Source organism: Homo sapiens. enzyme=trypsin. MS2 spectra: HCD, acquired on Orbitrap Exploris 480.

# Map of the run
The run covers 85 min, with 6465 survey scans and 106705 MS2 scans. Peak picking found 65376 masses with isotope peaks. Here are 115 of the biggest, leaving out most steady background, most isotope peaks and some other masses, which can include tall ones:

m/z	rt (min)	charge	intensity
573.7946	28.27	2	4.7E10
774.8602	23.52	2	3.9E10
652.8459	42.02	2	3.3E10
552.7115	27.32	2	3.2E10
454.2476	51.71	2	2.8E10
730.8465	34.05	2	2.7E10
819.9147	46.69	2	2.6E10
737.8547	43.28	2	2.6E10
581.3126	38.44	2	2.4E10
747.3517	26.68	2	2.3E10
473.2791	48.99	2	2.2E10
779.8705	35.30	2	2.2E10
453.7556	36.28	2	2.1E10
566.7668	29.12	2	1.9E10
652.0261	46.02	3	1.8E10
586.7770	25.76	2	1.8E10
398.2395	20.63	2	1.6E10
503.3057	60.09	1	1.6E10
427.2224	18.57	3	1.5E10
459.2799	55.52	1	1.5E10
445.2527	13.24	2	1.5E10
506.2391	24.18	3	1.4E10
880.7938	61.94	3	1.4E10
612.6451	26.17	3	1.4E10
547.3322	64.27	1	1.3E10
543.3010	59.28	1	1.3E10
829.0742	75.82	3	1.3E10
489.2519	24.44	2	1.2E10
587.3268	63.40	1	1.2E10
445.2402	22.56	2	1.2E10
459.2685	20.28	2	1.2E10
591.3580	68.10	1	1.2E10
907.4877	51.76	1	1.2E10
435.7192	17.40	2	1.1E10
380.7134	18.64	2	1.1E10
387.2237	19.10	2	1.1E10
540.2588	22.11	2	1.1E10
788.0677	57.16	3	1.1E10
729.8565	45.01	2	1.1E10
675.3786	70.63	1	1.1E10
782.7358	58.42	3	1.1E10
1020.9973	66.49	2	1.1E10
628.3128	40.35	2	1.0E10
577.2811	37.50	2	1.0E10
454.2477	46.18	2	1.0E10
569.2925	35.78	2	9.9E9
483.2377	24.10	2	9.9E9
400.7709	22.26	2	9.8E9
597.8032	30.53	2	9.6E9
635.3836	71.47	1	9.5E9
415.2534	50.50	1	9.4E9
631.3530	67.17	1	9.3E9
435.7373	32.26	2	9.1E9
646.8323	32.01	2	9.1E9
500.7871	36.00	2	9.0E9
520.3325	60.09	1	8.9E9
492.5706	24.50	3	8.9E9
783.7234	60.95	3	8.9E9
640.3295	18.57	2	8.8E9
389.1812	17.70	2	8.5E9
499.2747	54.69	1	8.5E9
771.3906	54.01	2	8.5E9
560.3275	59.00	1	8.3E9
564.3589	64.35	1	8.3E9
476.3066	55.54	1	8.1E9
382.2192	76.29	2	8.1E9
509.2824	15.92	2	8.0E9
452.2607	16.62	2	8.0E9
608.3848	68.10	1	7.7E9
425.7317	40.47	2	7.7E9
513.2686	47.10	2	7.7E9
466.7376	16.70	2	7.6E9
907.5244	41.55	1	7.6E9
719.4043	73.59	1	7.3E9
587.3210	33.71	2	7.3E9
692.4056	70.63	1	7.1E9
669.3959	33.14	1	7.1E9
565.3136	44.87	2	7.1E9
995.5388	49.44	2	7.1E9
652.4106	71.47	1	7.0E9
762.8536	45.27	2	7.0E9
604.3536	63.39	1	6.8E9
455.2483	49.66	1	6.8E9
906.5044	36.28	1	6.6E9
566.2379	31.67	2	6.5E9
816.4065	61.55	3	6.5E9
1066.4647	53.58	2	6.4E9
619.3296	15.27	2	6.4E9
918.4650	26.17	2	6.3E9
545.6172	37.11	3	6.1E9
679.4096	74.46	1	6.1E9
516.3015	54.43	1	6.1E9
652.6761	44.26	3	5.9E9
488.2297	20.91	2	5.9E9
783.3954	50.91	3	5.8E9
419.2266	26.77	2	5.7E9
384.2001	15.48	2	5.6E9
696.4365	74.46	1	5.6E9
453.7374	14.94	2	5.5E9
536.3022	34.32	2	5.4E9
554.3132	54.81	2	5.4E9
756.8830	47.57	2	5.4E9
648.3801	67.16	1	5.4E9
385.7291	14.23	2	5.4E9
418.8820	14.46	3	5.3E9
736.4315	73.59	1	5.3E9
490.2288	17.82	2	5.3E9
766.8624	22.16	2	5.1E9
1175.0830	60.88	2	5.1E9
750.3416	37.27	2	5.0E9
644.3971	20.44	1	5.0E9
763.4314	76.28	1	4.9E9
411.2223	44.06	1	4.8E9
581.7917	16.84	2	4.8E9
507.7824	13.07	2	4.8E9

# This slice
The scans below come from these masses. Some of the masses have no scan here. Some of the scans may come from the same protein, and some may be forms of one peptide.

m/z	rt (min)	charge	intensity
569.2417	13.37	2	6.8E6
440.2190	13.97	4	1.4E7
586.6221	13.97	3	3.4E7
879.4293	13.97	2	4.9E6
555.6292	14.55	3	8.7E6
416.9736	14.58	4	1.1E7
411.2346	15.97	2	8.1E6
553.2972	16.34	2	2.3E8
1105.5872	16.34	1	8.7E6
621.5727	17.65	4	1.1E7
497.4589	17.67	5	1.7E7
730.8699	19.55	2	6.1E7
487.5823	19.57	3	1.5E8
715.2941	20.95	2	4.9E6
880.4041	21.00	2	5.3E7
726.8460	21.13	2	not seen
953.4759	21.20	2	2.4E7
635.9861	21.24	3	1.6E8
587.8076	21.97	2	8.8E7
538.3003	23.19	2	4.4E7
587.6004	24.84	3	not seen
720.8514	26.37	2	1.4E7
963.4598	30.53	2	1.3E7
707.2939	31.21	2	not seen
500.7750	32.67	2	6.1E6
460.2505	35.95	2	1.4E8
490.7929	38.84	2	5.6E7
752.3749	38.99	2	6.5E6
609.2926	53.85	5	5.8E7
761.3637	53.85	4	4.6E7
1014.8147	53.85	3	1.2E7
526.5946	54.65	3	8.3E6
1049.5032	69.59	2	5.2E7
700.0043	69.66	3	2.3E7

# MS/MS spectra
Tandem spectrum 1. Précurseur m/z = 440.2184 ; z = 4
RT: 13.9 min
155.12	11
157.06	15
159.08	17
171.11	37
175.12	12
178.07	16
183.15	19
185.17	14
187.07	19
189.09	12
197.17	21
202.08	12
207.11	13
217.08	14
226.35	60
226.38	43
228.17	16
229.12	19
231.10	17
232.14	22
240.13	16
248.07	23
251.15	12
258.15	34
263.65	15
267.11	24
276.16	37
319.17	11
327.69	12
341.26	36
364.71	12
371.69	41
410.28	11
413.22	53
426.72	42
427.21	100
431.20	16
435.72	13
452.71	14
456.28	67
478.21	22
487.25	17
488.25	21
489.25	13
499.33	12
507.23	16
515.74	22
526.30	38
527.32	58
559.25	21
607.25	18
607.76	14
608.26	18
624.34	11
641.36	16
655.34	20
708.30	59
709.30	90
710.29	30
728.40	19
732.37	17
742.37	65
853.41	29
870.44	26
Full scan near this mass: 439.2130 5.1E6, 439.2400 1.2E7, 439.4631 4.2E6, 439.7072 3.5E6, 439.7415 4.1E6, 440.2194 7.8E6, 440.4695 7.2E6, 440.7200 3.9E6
Peaks accounted for: y2 +EK 276.16 | y3 +H 413.22 | y3++ 207.11 | y4 +L 526.30 | y4++ 263.65 | y5 +E 655.34 | y6 +S 742.37 | y6++ 371.69 | y7 +Q 870.44 | y7++ 435.72 | y8++ +C(cam) 515.74 | y9++ +S 559.25 | y12++ +DAN 709.30 | b2 +KV 228.17 | b3 +L 341.26 | b4 +D 456.28 | b5 +A 527.32 | b6 +N 641.36 | b7 +S 728.40 | b7++ 364.71 | y2-H2O 258.15 | y5-H2O++ 319.17 | y7-NH3 853.41 | y7-H2O++ 426.72 | y7-NH3++ 427.21 | y8-NH3++ 507.23 | y10-NH3++ 607.76 | b6-NH3 624.34 | a5 499.33 | int DA-CO 159.08 | int DA 187.07 | int SE-CO 189.09 | int NS 202.08 | int SE 217.08 | int LD 229.12 | int SC(cam) 248.07 | int LH 251.15 | int HE 267.11
Peptide matches: {"KVLDANSC(cam)QSELHEK": 0.99}
Protein: Serine/threonine-protein kinase MARK2 (MARK2, Q7KZI7)

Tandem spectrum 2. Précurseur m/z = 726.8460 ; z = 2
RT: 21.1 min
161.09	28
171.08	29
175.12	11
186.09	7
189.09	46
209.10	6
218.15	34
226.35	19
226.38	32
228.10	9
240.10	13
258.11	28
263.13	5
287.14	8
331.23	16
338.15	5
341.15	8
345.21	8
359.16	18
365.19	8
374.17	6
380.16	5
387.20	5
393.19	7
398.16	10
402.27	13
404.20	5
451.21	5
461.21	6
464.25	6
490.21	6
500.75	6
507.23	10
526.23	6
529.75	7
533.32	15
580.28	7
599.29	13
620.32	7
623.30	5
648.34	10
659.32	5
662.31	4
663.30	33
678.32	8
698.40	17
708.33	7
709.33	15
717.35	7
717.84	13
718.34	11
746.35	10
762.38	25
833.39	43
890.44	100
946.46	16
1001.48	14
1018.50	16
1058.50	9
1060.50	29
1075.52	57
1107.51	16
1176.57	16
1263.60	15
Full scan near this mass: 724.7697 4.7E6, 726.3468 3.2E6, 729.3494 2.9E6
Peaks accounted for: y1 +R 175.12 | y3 +PD 387.20 | y7 659.32 | y8 +S 746.35 | y9 +S 833.39 | y10 +I 946.46 | y11 +N 1060.50 | y12++ +H 599.29 | y14++ +SA 678.32 | b4 393.19 | b5 +N 507.23 | b6 +I 620.32 | b5-NH3 490.21 | b10-NH3++ 461.21 | a4 365.19 | prec-H2O++ 717.84 | prec-NH3++ 718.34 | int GGA 186.09 | int GAPD 341.15
Peptide matches: {"PSAHNISSSGGAPDR": 0.99}
Protein: Serine/threonine-protein kinase MARK2 (MARK2, Q7KZI7)

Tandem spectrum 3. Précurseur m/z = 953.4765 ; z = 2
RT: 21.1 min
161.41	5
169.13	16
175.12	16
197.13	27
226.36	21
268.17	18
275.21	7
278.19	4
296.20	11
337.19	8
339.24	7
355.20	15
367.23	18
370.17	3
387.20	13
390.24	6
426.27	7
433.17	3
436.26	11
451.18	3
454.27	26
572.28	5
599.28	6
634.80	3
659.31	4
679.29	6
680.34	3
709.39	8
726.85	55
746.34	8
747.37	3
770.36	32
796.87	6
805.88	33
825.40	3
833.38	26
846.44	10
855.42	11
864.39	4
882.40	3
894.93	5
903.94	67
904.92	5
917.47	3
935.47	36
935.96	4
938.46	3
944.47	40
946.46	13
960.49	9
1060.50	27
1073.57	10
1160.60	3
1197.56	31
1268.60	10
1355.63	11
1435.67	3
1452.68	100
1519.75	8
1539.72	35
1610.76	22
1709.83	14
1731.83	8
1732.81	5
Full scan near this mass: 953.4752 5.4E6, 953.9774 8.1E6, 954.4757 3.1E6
Against scan 2, this peptide measures about 453.26 Da heavier. Shared peaks include that scan's y1, y3, y7, y8, y9, y10, y11 and y12++. Moved by the same mass: scan 2's b4 to 846.44 (b9 here), b5 to 960.49 (b10 here), b6 to 1073.57 (b11 here).
Peaks accounted for: y1 +R 175.12 | y3 +PD 387.20 | y6 +GGA 572.28 | y7 +S 659.31 | y8 +S 746.34 | y9 +S 833.38 | y10 +I 946.46 | y11 +N 1060.50 | y12 +H 1197.56 | y12++ 599.28 | y13 +A 1268.60 | y13++ 634.80 | y14 +S 1355.63 | y15 +P 1452.68 | y15++ 726.85 | y16 +S 1539.72 | y16++ 770.36 | y17 +A 1610.76 | y17++ 805.88 | y18 +V 1709.83 | y18++ 855.42 | y19++ +P 903.94 | b2 +VP 197.13 | b3 +V 296.20 | b4 +A 367.23 | b5 +S 454.27 | b8 +PSA 709.39 | b9 +H 846.44 | b10 +N 960.49 | b11 +I 1073.57 | b12 +S 1160.60 | b17 1519.75 | b19 +PD 1731.83 | y3-NH3 370.17 | y17-H2O++ 796.87 | y19-H2O++ 894.93 | b3-H2O 278.19 | b5-H2O 436.26 | a2 169.13 | a4 339.24 | a5 426.27 | prec-H2O++ 944.47 | int PVA 268.17 | int PVAS 355.20
Peptide matches: {"VPVASPSAHNISSSGGAPDR": 0.99}
Protein: Serine/threonine-protein kinase MARK2 (MARK2, Q7KZI7)

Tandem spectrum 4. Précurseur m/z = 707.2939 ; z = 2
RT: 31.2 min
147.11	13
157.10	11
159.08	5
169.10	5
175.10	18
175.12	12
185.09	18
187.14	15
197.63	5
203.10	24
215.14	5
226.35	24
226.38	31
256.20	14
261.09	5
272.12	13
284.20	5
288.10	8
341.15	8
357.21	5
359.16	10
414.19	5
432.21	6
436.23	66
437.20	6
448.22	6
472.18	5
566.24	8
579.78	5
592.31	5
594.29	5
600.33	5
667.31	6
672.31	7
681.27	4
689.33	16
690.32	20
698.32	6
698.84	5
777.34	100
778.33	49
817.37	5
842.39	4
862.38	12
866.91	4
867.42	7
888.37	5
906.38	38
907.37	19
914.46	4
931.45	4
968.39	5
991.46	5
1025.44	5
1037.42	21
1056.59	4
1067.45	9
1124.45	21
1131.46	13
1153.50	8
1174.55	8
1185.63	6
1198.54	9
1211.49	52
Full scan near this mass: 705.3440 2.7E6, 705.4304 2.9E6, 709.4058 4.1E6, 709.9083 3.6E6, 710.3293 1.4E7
Peaks accounted for: y1 +R 175.12 | y3 +MM 437.20 | y4 +E 566.24 | y6 +PN 777.34 | y7 +E 906.38 | y8 +M 1037.42 | y9 +S 1124.45 | y10 +S 1211.49 | b2 +TT 203.10 | y7-H2O 888.37 | b2-H2O 185.09 | b3-H2O 272.12 | b4-H2O 359.16 | int EPN 341.15 | int MEPN 472.18
Peptide matches: {"TTSSMEPNEMMR": 0.99}
Protein: Serine/threonine-protein kinase MARK2 (MARK2, Q7KZI7)

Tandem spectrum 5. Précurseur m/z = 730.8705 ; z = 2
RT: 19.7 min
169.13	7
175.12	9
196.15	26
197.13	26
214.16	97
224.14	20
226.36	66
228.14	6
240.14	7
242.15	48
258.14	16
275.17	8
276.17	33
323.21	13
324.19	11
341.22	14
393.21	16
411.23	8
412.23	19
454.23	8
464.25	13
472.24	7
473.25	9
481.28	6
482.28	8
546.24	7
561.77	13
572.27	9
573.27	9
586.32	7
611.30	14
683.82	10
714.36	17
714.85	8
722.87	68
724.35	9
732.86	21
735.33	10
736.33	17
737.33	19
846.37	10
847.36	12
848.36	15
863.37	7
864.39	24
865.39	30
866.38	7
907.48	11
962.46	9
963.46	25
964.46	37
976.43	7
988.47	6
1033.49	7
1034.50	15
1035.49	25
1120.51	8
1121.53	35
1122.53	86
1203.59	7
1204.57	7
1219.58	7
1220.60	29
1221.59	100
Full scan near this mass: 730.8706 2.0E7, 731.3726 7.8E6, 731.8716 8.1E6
Peaks accounted for: y2 +QK 275.17 | y3 +H 412.23 | y4 +C(cam) 572.27 | y5 +Y 735.33 | y7 +VQ 962.46 | y8 +A 1033.49 | y9 +S 1120.51 | y10 +V 1219.58 | b2 +QI 242.15 | b3 +V 341.22 | y2-NH3 258.14 | y6-NH3 846.37 | b2-H2O 224.14 | b3-H2O 323.21 | b3-NH3 324.19 | b4-NH3 411.23 | b5-H2O 481.28 | a2 214.16
Peptide matches: {"QIVSAVQYC(cam)HQK": 0.99}
Protein: Serine/threonine-protein kinase MARK2 (MARK2, Q7KZI7) (or a close relative)

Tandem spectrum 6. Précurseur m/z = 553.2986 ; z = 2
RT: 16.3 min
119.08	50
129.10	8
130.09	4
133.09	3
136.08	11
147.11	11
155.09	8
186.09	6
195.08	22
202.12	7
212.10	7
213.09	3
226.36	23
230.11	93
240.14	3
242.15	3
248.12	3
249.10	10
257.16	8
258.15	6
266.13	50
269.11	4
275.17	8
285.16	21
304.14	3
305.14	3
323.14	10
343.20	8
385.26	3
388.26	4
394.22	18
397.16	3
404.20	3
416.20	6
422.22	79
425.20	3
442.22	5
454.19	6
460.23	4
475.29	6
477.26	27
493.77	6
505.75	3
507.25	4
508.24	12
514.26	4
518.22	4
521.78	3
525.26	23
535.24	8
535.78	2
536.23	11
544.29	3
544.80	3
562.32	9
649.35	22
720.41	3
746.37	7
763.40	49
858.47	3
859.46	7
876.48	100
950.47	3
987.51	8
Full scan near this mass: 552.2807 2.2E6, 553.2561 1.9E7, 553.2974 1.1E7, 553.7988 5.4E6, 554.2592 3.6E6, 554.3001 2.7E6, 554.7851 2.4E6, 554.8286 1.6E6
Peaks accounted for: y1 +K 147.11 | y2 +Q 275.17 | y3 +L 388.26 | y4 +S 475.29 | y5 +S 562.32 | y6 +S 649.35 | y7 +N 763.40 | y8 +L 876.48 | b2 +TQ 230.11 | b3 +L 343.20 | y1-H2O 129.10 | y1-NH3 130.09 | y2-H2O 257.16 | y2-NH3 258.15 | y7-NH3 746.37 | y8-H2O 858.47 | y8-NH3 859.46 | y9-NH3 987.51 | y9-H2O++ 493.77 | b2-H2O 212.10 | b2-NH3 213.09 | a2 202.12 | prec-H2O++ 544.29 | int QL 242.15
Peptide matches: {"TQLNSSSLQK": 0.99}
Protein: Serine/threonine-protein kinase MARK2 (MARK2, Q7KZI7)

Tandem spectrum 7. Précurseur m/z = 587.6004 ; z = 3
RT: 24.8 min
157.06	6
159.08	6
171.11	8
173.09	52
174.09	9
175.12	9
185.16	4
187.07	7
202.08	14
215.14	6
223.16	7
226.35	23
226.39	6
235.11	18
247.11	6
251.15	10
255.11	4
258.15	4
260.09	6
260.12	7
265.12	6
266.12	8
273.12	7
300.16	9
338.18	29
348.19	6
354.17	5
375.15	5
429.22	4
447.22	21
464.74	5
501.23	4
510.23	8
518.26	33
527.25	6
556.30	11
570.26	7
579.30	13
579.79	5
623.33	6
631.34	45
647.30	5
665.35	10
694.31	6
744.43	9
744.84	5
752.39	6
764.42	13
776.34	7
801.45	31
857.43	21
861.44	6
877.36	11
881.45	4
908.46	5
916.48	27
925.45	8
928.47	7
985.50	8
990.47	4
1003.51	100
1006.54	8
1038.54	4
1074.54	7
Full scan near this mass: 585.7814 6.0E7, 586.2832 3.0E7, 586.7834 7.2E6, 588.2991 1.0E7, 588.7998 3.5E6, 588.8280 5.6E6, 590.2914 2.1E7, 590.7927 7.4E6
Peaks accounted for: y1 +R 175.12 | y2 +Y 338.18 | y4 +GN(deam) 510.23 | y5 +I 623.33 | y7 +PH 857.43 | y7++ 429.22 | y8 +Q 985.50 | y12++ 694.31 | y13++ +T 744.84 | b2 +NS 202.08 | b3 +A 273.12 | y4-NH3++ 247.11 | b3-H2O 255.11 | a2 174.09
Peptide matches: {"NSATSADEQPHIGN(deam)YR": 0.98}
Protein: Serine/threonine-protein kinase MARK2 (MARK2, Q7KZI7)

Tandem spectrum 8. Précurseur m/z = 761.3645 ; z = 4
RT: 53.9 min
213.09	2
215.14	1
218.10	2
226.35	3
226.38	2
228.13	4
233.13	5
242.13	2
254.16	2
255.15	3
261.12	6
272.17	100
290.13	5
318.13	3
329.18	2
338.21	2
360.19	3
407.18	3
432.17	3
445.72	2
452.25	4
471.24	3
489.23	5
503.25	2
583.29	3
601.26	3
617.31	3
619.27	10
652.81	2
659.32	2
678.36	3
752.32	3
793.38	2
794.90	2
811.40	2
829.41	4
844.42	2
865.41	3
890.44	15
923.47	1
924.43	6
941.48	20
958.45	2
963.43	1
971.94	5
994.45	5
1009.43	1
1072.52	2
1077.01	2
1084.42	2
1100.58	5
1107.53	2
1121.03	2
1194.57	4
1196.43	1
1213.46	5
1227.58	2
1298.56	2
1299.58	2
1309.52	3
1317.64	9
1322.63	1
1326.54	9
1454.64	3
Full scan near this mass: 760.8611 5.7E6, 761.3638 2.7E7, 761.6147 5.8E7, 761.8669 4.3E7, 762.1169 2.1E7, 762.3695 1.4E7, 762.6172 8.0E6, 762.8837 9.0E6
Peaks accounted for: y2 +PR 272.17 | y5 +YKD 678.36 | y6 +D 793.38 | y7 +P 890.44 | y7++ 445.72 | y9 +PL 1100.58 | y13++ 794.90 | b2 +WM 318.13 | b3 +N 432.17 | b9 1084.42 | b10 +E 1213.46 | b11 +L 1326.54 | b12 +K 1454.64 | b16++ 971.94 | b18++ +PL 1077.01 | b23+++ 924.43 | y2-H2O 254.16 | y2-NH3 255.15 | b10-NH3 1196.43 | b11-NH3 1309.52 | b16-NH3++ 963.43 | a2 290.13 | int PD 213.09 | int PY-CO 233.13 | int PY 261.12 | int PYV 360.19 | int PYVE 489.23 | int PDYKD 619.27
Peptide matches: {"WMNVGHEDDELKPYVEPLPDYKDPR": 0.90}
Protein: Serine/threonine-protein kinase MARK2 (MARK2, Q7KZI7)
Likely interfering peptide: TVQSLEIDLDSM(ox)R, 2+, precursor 761.88. Ions: b3 329.18 | y6 752.32 | y7 865.41 | y8 994.45 | y9 1107.53 | y10 1194.57 | y11 1322.63

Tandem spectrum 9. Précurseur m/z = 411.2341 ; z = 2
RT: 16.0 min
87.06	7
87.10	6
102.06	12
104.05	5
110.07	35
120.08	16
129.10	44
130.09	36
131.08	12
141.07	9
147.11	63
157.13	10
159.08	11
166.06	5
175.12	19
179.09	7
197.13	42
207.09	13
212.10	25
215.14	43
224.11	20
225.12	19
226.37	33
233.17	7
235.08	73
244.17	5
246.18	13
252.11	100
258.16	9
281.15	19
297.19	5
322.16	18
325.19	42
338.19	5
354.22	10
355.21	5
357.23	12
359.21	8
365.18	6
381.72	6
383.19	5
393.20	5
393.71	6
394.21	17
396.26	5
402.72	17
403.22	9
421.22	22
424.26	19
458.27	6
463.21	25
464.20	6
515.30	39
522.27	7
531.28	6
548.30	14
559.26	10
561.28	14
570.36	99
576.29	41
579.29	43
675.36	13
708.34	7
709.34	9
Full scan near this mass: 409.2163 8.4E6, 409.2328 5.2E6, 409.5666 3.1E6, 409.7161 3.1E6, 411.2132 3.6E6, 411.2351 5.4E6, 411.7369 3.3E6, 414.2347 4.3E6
Peaks accounted for: y1 +K 147.11 | y2 +V 246.18 | y5 +PNI 570.36 | y6++ +H 354.22 | b2 +NH 252.11 | b4 +PN 463.21 | b5 +I 576.29 | b6 +V 675.36 | b6++ 338.19 | y1-H2O 129.10 | y1-NH3 130.09 | b2-NH3 235.08 | b5-NH3 559.26 | a1 87.06 | a2 224.11 | a5 548.30 | prec-NH3++ 402.72 | int PN 212.10 | int PNI 325.19 | int PNIV 424.26 | imm H 110.07
Peptide matches: {"NHPNIVK": 0.95}
Protein: Serine/threonine-protein kinase MARK2 (MARK2, Q7KZI7) (or a close relative)

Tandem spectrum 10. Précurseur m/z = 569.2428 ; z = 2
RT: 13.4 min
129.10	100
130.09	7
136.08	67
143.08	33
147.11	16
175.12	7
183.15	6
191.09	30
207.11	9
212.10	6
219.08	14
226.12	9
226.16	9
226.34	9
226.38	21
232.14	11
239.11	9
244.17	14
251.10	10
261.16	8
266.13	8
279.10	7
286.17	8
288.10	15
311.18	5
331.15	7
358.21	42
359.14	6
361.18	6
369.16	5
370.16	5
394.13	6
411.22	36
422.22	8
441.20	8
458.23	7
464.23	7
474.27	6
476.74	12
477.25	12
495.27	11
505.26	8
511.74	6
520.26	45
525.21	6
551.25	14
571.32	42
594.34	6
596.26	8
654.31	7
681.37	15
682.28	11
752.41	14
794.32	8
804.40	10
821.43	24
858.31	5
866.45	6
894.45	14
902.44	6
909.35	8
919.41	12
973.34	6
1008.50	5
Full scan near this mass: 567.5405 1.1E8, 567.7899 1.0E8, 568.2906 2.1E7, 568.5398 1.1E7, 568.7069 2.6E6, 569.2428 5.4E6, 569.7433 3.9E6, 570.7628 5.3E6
Peaks accounted for: y1 +K 147.11 | y2 +N 261.16 | y3 +P 358.21 | y4 +H 495.27 | y5 +V 594.34 | y6 +S 681.37 | y7 +A 752.41 | y8 +S(ph) 919.41 | b2 +SM 219.08 | y1-H2O 129.10 | y1-NH3 130.09 | y8-H3PO4 821.43 | y8-H3PO4++ 411.22 | y9-H3PO4++ 476.74 | b3-H3PO4 288.10 | b4-H3PO4 359.14 | a2 191.09 | prec-H3PO4++ 520.26
Peptide matches: {"SMS(ph)ASVHPNK": 0.99}
Protein: Serine/threonine-protein kinase MARK2 (MARK2, Q7KZI7)

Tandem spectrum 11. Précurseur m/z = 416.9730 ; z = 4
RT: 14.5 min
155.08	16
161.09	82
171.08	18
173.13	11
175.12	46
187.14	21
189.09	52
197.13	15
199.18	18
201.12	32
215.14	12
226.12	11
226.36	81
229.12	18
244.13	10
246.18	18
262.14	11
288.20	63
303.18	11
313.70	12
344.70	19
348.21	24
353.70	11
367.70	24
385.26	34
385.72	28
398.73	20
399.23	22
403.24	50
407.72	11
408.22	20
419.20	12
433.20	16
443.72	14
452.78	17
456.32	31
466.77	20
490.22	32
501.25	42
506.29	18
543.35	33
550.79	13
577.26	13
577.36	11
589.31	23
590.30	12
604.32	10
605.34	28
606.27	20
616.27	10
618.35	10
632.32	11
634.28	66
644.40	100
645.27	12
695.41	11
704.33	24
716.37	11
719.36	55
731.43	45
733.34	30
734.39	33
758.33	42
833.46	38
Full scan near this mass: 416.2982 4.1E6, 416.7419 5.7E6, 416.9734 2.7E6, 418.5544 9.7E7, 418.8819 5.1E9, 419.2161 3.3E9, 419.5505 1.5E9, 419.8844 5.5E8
Peaks accounted for: y2 +DK 262.14 | y4 +GN 433.20 | y5 +G 490.22 | y6 +S 577.26 | y7 +G 634.28 | y8 +V 733.34 | b2 +VE 229.12 | b7 833.46 | b8++ +V 466.77 | y2-H2O 244.13 | y7-H2O 616.27 | b7-H2O++ 408.22 | a2 201.12
Peptide matches: {"VETLRPHVVGSGGNDK": 0.99}
Protein: Serine/threonine-protein kinase MARK2 (MARK2, Q7KZI7)
Likely interfering peptide: TSTSPIVK, 2+, precursor 416.74. Ions: b2 189.09 | y2 246.18 | y4 456.32 | y5 543.35 | y6 644.40 | y7 731.43

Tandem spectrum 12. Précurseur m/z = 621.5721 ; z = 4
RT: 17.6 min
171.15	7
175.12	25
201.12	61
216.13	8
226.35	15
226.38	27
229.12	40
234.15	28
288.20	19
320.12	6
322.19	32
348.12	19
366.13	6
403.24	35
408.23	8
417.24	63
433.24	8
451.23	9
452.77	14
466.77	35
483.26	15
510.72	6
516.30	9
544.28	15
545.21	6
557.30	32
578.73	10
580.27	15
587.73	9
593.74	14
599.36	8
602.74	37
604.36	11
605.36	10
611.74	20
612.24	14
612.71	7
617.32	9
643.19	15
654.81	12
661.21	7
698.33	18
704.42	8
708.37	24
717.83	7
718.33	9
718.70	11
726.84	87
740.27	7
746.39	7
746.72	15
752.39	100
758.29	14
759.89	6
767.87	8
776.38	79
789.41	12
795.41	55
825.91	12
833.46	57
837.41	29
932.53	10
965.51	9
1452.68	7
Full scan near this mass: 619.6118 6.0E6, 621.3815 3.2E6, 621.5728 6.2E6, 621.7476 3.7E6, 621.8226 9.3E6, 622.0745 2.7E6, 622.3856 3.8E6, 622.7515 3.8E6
Compared with scan 11, the neutral mass is about 818.40 Da heavier. Shared peaks include scan 11's b2, b7 and b8++. Moved by the same mass: scan 11's y7 to 1452.68 (y13 here).
Peaks accounted for: y1 +R 175.12 | y2 +F 322.19 | y3 +E 451.23 | y4 +E 580.27 | y5 +K 708.37 | y6 +E 837.41 | y7 +K 965.51 | y7++ 483.26 | y11++ 654.81 | y12++ +S 698.33 | y13 +G 1452.68 | y13++ 726.84 | y14++ +V 776.38 | y15++ +V 825.91 | y20+++ 752.39 | y21+++ +E 795.41 | b2 +VE 229.12 | b5 +TLR 599.36 | b7 +PH 833.46 | b7++ 417.24 | b8 +V 932.53 | b8++ 466.77 | b9++ +V 516.30 | b15++ 759.89 | y13-H2O++ 717.83 | y13-NH3++ 718.33 | y14-NH3++ 767.87 | b7-H2O++ 408.23 | a2 201.12 | prec-NH3++++ 617.32
Peptide matches: {"VETLRPHVVGSGGNDKEKEEFR": 0.99}
Protein: Serine/threonine-protein kinase MARK2 (MARK2, Q7KZI7)

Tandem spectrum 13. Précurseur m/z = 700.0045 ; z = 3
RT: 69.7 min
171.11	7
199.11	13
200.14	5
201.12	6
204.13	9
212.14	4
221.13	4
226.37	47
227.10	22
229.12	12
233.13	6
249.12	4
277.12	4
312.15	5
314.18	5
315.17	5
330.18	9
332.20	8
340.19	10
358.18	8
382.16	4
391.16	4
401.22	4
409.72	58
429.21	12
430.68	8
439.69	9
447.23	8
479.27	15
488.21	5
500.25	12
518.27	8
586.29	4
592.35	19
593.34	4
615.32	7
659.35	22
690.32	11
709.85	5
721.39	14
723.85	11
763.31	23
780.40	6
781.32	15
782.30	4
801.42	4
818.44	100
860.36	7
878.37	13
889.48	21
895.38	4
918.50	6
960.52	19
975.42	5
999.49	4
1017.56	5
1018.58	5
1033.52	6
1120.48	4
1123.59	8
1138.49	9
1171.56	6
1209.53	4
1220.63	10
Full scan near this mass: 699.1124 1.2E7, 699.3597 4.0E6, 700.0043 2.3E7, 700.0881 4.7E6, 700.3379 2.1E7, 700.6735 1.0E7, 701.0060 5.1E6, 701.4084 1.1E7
Peaks accounted for: y2 +GK 204.13 | y3 +Q 332.20 | y4 +F 479.27 | y5 +L 592.35 | y6 +E 721.39 | y7 +P 818.44 | y7++ 409.72 | y8 +A 889.48 | y9 +A 960.52 | y10 +Y 1123.59 | y11 +P 1220.63 | y12++ +P 659.35 | b2 +LD 229.12 | b7 781.32 | b8 +P 878.37 | b9 +P 975.42 | b10 +Y 1138.49 | b11 +A 1209.53 | y3-H2O 314.18 | y3-NH3 315.17 | y7-NH3 801.42 | b3-H2O 312.15 | b7-H2O 763.31 | b8-H2O 860.36 | b10-H2O 1120.48 | a2 201.12 | int PE-CO 199.11 | int TF-CO 221.13 | int PE 227.10 | int TF 249.12 | int PEL 340.19 | int PPY 358.18 | int PPYA 429.21 | int PPYAA 500.25 | int ELFQ 518.27 | int PELFQ 615.32
Peptide matches: {"LDTFC(cam)GSPPYAAPELFQGK": 0.99}
Protein: Serine/threonine-protein kinase MARK2 (MARK2, Q7KZI7) (or a close relative)

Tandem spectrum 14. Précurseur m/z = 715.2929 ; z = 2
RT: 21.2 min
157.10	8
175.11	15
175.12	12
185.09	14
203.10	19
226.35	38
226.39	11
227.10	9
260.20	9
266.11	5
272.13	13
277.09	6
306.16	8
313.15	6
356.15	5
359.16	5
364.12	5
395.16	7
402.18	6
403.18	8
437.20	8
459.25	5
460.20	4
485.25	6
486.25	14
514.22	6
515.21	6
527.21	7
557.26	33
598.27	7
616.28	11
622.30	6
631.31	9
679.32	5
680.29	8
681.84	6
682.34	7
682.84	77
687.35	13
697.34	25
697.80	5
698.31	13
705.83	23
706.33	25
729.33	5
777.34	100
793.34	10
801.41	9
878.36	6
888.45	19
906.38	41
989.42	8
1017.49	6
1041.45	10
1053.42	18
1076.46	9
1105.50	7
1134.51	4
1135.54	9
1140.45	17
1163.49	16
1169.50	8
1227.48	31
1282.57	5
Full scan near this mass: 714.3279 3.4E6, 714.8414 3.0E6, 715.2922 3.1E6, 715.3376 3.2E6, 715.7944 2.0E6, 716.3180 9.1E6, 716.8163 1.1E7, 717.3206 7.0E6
Against scan 4, the neutral mass is about 16.00 Da heavier. Shared peaks include that scan's b2, y1, y3, y6 and y7. Moved by the same mass: that scan's y8 to 1053.42, y9 to 1140.45, y10 to 1227.48.
Peaks accounted for: y1 +R 175.12 | y2 +M 306.16 | y3 +M 437.20 | y5 +NE 680.29 | y6 +P 777.34 | y7 +E 906.38 | y8 +M(ox) 1053.42 | y8++ 527.21 | y9 +S 1140.45 | y10 +S 1227.48 | b2 +TT 203.10 | y8-CH4SO 989.42 | y9-CH4SO 1076.46 | y10-CH4SO 1163.49 | b2-H2O 185.09 | b3-H2O 272.13 | b4-H2O 359.16 | b5-CH4SO 460.20 | a2 175.11 | int SM(ox)E 364.12
Peptide matches: {"TTSSM(ox)EPNEMMR": 0.99}
Protein: Serine/threonine-protein kinase MARK2 (MARK2, Q7KZI7)
Likely interfering peptide: QGPEESGLGDGTGPK, 2+, precursor 714.83. Ions: y5 459.25 | y7 631.31 | y9 801.41 | y10 888.45 | y11 1017.49

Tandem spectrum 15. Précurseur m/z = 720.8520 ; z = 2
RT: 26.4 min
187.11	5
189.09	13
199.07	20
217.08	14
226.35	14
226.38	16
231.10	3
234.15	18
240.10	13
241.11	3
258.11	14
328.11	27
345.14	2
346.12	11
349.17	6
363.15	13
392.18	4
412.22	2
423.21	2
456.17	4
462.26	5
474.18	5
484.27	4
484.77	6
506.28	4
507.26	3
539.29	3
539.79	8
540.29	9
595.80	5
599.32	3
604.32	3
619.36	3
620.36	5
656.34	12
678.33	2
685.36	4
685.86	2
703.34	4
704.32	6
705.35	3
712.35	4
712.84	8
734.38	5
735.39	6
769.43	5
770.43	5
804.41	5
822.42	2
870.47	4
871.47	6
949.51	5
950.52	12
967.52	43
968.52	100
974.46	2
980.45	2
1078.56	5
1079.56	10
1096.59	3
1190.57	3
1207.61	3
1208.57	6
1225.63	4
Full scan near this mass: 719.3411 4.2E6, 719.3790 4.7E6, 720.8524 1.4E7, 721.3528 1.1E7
Peaks accounted for: y2 +SK 234.15 | y3 +D 349.17 | y4 +L 462.26 | y5 +H 599.32 | y6 +G 656.34 | y7 +L 769.43 | y8 +T 870.47 | y9 +P 967.52 | y9++ 484.27 | b2 +DT 217.08 | b3 +E 346.12 | y9-H2O 949.51 | y10-NH3 1078.56 | y10-H2O++ 539.29 | y11-NH3 1207.61 | b2-H2O 199.07 | b3-H2O 328.11 | b4-H2O 456.17 | a2 189.09 | prec-NH3++ 712.35 | int PTLGH 506.28 | int PTLGHL 619.36
Peptide matches: {"DTEQPTLGHLDSK": 0.99}
Protein: Serine/threonine-protein kinase MARK2 (MARK2, Q7KZI7)

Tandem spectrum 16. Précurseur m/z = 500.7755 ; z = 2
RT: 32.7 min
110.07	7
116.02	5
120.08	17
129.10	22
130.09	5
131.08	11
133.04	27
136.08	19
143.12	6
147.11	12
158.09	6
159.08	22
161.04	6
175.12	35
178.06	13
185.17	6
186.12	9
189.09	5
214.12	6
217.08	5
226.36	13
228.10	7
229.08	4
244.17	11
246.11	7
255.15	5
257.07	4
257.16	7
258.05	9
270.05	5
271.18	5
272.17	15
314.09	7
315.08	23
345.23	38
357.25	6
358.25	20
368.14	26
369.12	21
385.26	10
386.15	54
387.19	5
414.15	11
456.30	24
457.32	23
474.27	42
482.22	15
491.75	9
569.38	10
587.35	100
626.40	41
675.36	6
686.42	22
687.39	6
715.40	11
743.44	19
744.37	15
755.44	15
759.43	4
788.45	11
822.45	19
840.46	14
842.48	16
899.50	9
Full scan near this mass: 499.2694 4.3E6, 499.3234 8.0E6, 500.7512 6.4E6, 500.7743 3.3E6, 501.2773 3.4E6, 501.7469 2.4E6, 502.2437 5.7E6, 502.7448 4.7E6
Peaks accounted for: y1 +R 175.12 | y2 +P 272.17 | y3 +L 385.26 | y5 +LA 569.38 | y6 +G 626.40 | y7 +E 755.44 | y8 +S 842.48 | y9 +G 899.50 | b2 +TG 159.08 | b3 +S 246.11 | y1-NH3 158.09 | y2-NH3 255.15 | b3-H2O 228.10 | a2 131.08 | int SEGL 387.19
Peptide matches: {"TGSEGLALPR": 0.99}
Protein: Transcriptional activator GLI3 (GLI3, P10071)

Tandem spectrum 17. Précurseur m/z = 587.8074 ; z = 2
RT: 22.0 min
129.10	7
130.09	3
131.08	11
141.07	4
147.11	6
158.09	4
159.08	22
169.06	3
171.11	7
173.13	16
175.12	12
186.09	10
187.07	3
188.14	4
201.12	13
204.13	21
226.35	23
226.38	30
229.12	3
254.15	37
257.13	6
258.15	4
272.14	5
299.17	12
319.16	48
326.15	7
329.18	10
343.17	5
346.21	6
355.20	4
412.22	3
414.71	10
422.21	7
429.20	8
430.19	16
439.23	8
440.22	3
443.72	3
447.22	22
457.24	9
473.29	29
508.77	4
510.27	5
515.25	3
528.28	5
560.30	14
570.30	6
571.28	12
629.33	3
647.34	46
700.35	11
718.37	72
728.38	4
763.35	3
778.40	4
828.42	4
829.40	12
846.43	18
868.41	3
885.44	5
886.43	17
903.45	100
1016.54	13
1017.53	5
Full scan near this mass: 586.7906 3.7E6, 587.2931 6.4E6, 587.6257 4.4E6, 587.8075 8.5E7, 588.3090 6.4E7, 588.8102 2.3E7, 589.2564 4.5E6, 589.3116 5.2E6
Peaks accounted for: y1 +K 147.11 | y2 +G 204.13 | y3 +N(deam) 319.16 | y4 +Q 447.22 | y5 +I 560.30 | y6 +S 647.34 | y7 +A 718.37 | y8 +Q 846.43 | y9 +G 903.45 | y10 +L 1016.54 | y10++ 508.77 | b2 +AS 159.08 | b4 +LG 329.18 | b5 +Q 457.24 | b6 +A 528.28 | y1-H2O 129.10 | y1-NH3 130.09 | y4-NH3 430.19 | y6-H2O 629.33 | y8-H2O 828.42 | y8-NH3 829.40 | y8-H2O++ 414.71 | y9-H2O 885.44 | y9-NH3 886.43 | y9-NH3++ 443.72 | b2-H2O 141.07 | b3-H2O 254.15 | b5-H2O 439.23 | b5-NH3 440.22 | b6-H2O 510.27 | a2 131.08 | int GQ-CO 158.09 | int LG 171.11 | int SL-CO 173.13 | int GQ 186.09 | int SL 201.12 | int GQA 257.13 | int SLG 258.15 | int LGQ 299.17
Peptide matches: {"ASLGQASIQN(deam)GK": 0.99}
Protein: Serine/threonine-protein kinase MARK2 (MARK2, Q7KZI7)

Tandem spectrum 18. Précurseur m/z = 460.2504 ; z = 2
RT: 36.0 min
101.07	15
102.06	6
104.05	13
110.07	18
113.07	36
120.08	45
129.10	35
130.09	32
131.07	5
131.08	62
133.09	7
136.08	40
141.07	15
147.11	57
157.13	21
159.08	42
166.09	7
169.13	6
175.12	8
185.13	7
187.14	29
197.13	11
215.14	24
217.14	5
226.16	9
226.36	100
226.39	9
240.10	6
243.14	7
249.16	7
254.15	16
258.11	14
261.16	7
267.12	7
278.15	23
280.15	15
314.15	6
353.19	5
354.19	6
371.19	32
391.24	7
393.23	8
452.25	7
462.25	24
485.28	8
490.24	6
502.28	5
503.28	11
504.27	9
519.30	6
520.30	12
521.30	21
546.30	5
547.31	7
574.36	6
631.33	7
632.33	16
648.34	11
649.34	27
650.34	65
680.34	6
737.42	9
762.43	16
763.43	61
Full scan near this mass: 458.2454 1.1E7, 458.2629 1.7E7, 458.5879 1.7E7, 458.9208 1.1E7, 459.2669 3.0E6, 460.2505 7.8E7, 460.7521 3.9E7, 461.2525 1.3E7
Peaks accounted for: y1 +K 147.11 | y2 +M 278.15 | y3 +I 391.24 | y4 +Q 519.30 | y5 +E 648.34 | b2 +GT 159.08 | y1-H2O 129.10 | y1-NH3 130.09 | b2-H2O 141.07 | b3-H2O 254.15 | a2 131.08 | int LEQ-H2O 353.19 | int LEQ 371.19 | imm Q 101.07 | imm E 102.06 | imm M 104.05
Peptide matches: {"GTLEQIMK": 0.99}
Protein: Serine/threonine-protein kinase MARK2 (MARK2, Q7KZI7) (or a close relative)

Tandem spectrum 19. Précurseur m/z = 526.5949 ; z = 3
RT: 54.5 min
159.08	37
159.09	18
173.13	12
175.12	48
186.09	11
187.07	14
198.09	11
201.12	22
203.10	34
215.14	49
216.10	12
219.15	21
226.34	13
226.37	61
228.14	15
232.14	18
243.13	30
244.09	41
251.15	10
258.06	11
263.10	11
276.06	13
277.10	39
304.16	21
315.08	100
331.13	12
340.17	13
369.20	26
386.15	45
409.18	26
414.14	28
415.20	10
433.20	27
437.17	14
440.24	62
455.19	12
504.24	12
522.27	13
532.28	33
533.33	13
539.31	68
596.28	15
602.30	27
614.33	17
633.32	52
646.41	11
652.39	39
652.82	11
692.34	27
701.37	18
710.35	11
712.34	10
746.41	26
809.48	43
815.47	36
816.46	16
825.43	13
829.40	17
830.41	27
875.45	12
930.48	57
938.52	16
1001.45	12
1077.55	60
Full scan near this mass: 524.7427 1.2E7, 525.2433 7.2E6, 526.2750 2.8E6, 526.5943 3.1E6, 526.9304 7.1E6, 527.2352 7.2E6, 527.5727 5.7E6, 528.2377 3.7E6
Peaks accounted for: y1 +R 175.12 | y2 +G 232.14 | y3 +H 369.20 | y4 +A 440.24 | y5 +V 539.31 | y6 +L 652.39 | y8 +DY 930.48 | y9 +F 1077.55 | y13++ 710.35 | b2 +AS 159.08 | b3 +G 216.10 | b3-H2O 198.09 | int GGE 244.09 | int SGGE 331.13
Peptide matches: {"ASGGEVFDYLVAHGR": 0.99}
Protein: Serine/threonine-protein kinase MARK2 (MARK2, Q7KZI7) (or a close relative)

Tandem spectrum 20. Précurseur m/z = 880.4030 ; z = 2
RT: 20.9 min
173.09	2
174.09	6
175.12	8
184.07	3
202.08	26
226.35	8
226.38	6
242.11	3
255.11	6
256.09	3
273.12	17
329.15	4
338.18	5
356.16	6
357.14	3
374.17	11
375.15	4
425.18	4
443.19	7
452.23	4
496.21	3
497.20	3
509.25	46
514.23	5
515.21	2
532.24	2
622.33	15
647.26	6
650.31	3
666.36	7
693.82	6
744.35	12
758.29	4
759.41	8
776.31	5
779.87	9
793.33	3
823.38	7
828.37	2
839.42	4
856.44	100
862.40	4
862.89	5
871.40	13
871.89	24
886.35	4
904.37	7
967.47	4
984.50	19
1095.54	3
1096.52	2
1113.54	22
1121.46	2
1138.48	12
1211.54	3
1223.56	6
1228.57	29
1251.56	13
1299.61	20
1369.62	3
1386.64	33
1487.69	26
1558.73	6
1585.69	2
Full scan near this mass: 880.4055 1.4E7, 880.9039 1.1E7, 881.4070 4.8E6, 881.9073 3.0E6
Against scan 7, the neutral mass is about 0.99 Da lighter. The peaks in common include that scan's b2, b3, y1 and y2. Shifted by that mass, divided by the ion's charge: scan 7's y4 to 509.25, y5 to 622.33, y7 to 856.44, y8 to 984.50, y12++ to 693.82.
Peaks accounted for: y1 +R 175.12 | y2 +Y 338.18 | y3 +N 452.23 | y4 +G 509.25 | y5 +I 622.33 | y7 +PH 856.44 | y8 +Q 984.50 | y9 +E 1113.54 | y10 +D 1228.57 | y11 +A 1299.61 | y11++ 650.31 | y12 +S 1386.64 | y12++ 693.82 | y13 +T 1487.69 | y13++ 744.35 | y14 +A 1558.73 | y14++ 779.87 | y15++ +S 823.38 | b2 +NS 202.08 | b3 +A 273.12 | b4 +T 374.17 | b6 +SA 532.24 | b7 +D 647.26 | b8 +E 776.31 | b9 +Q 904.37 | b11 +PH 1138.48 | b12 +I 1251.56 | b15 +GNY 1585.69 | y7-NH3 839.42 | y8-NH3 967.47 | y9-H2O 1095.54 | y9-NH3 1096.52 | y10-NH3 1211.54 | y12-NH3 1369.62 | b2-H2O 184.07 | b3-H2O 255.11 | b3-NH3 256.09 | b4-H2O 356.16 | b4-NH3 357.14 | b5-H2O 443.19 | b6-H2O 514.23 | b6-NH3 515.21 | b8-H2O 758.29 | b9-H2O 886.35 | b11-NH3 1121.46 | a2 174.09 | a12 1223.56 | prec-H2O++ 871.40 | prec-NH3++ 871.89 | int AT 173.09 | int TSAD 375.15
Peptide matches: {"NSATSADEQPHIGNYR": 0.99}
Protein: Serine/threonine-protein kinase MARK2 (MARK2, Q7KZI7)

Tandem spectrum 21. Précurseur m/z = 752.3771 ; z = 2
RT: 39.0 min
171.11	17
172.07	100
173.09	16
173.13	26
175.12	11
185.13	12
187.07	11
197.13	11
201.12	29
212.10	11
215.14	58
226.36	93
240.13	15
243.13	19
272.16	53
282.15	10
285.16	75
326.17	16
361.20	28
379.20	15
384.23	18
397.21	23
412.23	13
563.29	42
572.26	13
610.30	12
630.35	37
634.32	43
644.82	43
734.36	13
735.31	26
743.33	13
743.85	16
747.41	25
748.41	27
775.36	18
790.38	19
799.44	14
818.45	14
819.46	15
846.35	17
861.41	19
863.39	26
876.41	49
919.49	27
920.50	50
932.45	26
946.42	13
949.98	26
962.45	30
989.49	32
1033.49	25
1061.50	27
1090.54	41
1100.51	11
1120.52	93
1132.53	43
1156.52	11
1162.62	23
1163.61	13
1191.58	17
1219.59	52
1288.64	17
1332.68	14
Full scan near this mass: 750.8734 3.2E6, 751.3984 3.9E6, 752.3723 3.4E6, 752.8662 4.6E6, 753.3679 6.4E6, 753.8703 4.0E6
Relative to scan 5, the neutral mass is about 43.01 Da heavier. Recurring here: scan 5's y3, y4, y7, y8, y9 and y10. Moved by the same mass: that scan's b2 to 285.16, b3 to 384.23.
Peaks accounted for: y3 +HQK 412.23 | y4 +C(cam) 572.26 | y6 +QY 863.39 | y7 +V 962.45 | y8 +A 1033.49 | y9 +S 1120.52 | y10 +V 1219.59 | y10++ 610.30 | y11 +I 1332.68 | b1 +(carb)-Q 172.07 | b2 +I 285.16 | b3 +V 384.23 | y6-NH3 846.35 | prec-NH3++ 743.85
Peptide matches: {"(carb)-QIVSAVQYC(cam)HQK": 0.90}
Protein: Serine/threonine-protein kinase MARK2 (MARK2, Q7KZI7) (or a close relative)

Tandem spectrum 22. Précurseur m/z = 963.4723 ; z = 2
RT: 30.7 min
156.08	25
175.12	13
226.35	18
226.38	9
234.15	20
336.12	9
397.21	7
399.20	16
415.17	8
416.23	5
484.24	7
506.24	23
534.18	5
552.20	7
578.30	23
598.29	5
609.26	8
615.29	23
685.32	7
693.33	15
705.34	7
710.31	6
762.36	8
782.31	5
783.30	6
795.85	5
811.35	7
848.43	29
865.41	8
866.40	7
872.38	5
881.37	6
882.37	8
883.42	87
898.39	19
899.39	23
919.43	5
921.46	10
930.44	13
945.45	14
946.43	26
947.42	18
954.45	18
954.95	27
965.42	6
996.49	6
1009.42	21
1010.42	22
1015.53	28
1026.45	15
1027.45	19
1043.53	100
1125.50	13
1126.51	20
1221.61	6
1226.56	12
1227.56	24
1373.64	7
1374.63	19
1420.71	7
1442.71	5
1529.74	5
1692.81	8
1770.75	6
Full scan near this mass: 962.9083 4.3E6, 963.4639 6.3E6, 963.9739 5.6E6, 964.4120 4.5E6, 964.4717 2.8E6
Peaks accounted for: y2 +SK 234.15 | y3 +Y 397.21 | y4 +S 484.24 | y5 +N 598.29 | y6 +S 685.32 | y8 +PT 883.42 | y9 +I 996.49 | y12 +GPA 1221.61 | y14 +QA 1420.71 | b4 506.24 | b6 +QA 705.34 | b7 +G 762.36 | b9 +PA 930.44 | b10 +I 1043.53 | b14 1442.71 | b15 +S 1529.74 | b16 +Y 1692.81 | y8-H2O 865.41 | y8-NH3 866.40 | a10 1015.53 | prec-NH3++ 954.95
Peptide matches: {"RFSDQAGPAIPTSNSYSK": 0.99}
Protein: a variant or close relative of Serine/threonine-protein kinase MARK2 (MARK2, Q7KZI7)

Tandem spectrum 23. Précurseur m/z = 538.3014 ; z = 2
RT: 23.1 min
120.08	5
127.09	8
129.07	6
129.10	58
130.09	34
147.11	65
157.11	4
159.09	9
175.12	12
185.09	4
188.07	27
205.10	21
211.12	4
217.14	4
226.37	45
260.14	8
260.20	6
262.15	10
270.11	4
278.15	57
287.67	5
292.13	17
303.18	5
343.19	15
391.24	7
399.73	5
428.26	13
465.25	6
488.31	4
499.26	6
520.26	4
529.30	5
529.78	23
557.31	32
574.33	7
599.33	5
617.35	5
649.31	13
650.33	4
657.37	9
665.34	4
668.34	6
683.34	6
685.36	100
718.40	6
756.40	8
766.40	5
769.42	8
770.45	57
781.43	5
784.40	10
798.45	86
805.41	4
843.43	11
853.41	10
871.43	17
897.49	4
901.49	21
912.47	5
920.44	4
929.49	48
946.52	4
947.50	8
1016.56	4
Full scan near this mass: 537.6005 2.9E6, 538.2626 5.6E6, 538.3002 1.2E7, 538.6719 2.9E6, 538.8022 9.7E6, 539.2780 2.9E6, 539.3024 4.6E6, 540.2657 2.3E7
Against scan 18, this peptide measures about 156.10 Da heavier. Shared peaks include that scan's y1, y2 and y3.
Peaks accounted for: y1 +K 147.11 | y2 +M 278.15 | y3 +I 391.24 | b4 428.26 | b5 +E 557.31 | b6 +Q 685.36 | b6++ 343.19 | b7 +I 798.45 | b7++ 399.73 | b8 +M 929.49 | b8++ 465.25 | y1-H2O 129.10 | y1-NH3 130.09 | y2-H2O 260.14 | b6-NH3 668.34 | b8-NH3 912.47 | a6 657.37 | a7 770.45 | a8 901.49 | prec-NH3++ 529.78
Peptide matches: {"RGTLEQIMK": 0.99}
Protein: Serine/threonine-protein kinase MARK2 (MARK2, Q7KZI7) (or a close relative)

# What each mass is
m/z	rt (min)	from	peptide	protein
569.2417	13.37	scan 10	SMS(ph)ASVHPNK	MARK2
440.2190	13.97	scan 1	KVLDANSC(cam)QSELHEK	MARK2
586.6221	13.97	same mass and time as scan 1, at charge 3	KVLDANSC(cam)QSELHEK	MARK2
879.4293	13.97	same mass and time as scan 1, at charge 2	KVLDANSC(cam)QSELHEK	MARK2
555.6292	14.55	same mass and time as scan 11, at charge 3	VETLRPHVVGSGGNDK	MARK2
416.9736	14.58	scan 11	VETLRPHVVGSGGNDK	MARK2
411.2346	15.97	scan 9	NHPNIVK	MARK2 (or a close relative)
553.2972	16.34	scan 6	TQLNSSSLQK	MARK2
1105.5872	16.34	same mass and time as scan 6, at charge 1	TQLNSSSLQK	MARK2
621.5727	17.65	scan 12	VETLRPHVVGSGGNDKEKEEFR	MARK2
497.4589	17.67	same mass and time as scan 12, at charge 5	VETLRPHVVGSGGNDKEKEEFR	MARK2
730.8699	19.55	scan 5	QIVSAVQYC(cam)HQK	MARK2 (or a close relative)
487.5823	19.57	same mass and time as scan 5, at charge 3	QIVSAVQYC(cam)HQK	MARK2 (or a close relative)
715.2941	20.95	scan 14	TTSSM(ox)EPNEMMR	MARK2
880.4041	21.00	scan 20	NSATSADEQPHIGNYR	MARK2
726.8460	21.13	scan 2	PSAHNISSSGGAPDR	MARK2
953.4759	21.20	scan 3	VPVASPSAHNISSSGGAPDR	MARK2
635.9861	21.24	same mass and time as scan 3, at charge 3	VPVASPSAHNISSSGGAPDR	MARK2
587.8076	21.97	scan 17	ASLGQASIQN(deam)GK	MARK2
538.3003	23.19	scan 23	RGTLEQIMK	MARK2 (or a close relative)
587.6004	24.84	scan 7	NSATSADEQPHIGN(deam)YR	MARK2
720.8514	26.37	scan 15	DTEQPTLGHLDSK	MARK2
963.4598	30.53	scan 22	RFSDQAGPAIPTSNSYSK	a variant or close relative of MARK2
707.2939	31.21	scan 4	TTSSMEPNEMMR	MARK2
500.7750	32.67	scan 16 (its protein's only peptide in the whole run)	TGSEGLALPR	GLI3 (rests on one peptide)
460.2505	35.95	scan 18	GTLEQIMK	MARK2 (or a close relative)
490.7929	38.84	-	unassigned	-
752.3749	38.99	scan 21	(carb)-QIVSAVQYC(cam)HQK	MARK2 (or a close relative)
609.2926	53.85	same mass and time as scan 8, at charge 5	WMNVGHEDDELKPYVEPLPDYKDPR	MARK2
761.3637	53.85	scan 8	WMNVGHEDDELKPYVEPLPDYKDPR	MARK2
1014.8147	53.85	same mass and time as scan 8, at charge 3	WMNVGHEDDELKPYVEPLPDYKDPR	MARK2
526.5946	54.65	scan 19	ASGGEVFDYLVAHGR	MARK2 (or a close relative)
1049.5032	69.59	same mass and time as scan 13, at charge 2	LDTFC(cam)GSPPYAAPELFQGK	MARK2 (or a close relative)
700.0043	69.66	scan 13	LDTFC(cam)GSPPYAAPELFQGK	MARK2 (or a close relative)

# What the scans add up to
- Scans 1, 2, 3, 4, 5, 6, 7, 8, 9, 10, 11, 12, 13, 14, 15, 17, 18, 19, 20, 21, 22 and 23: 19 peptides of Serine/threonine-protein kinase MARK2 (MARK2, Q7KZI7) or of its close relatives.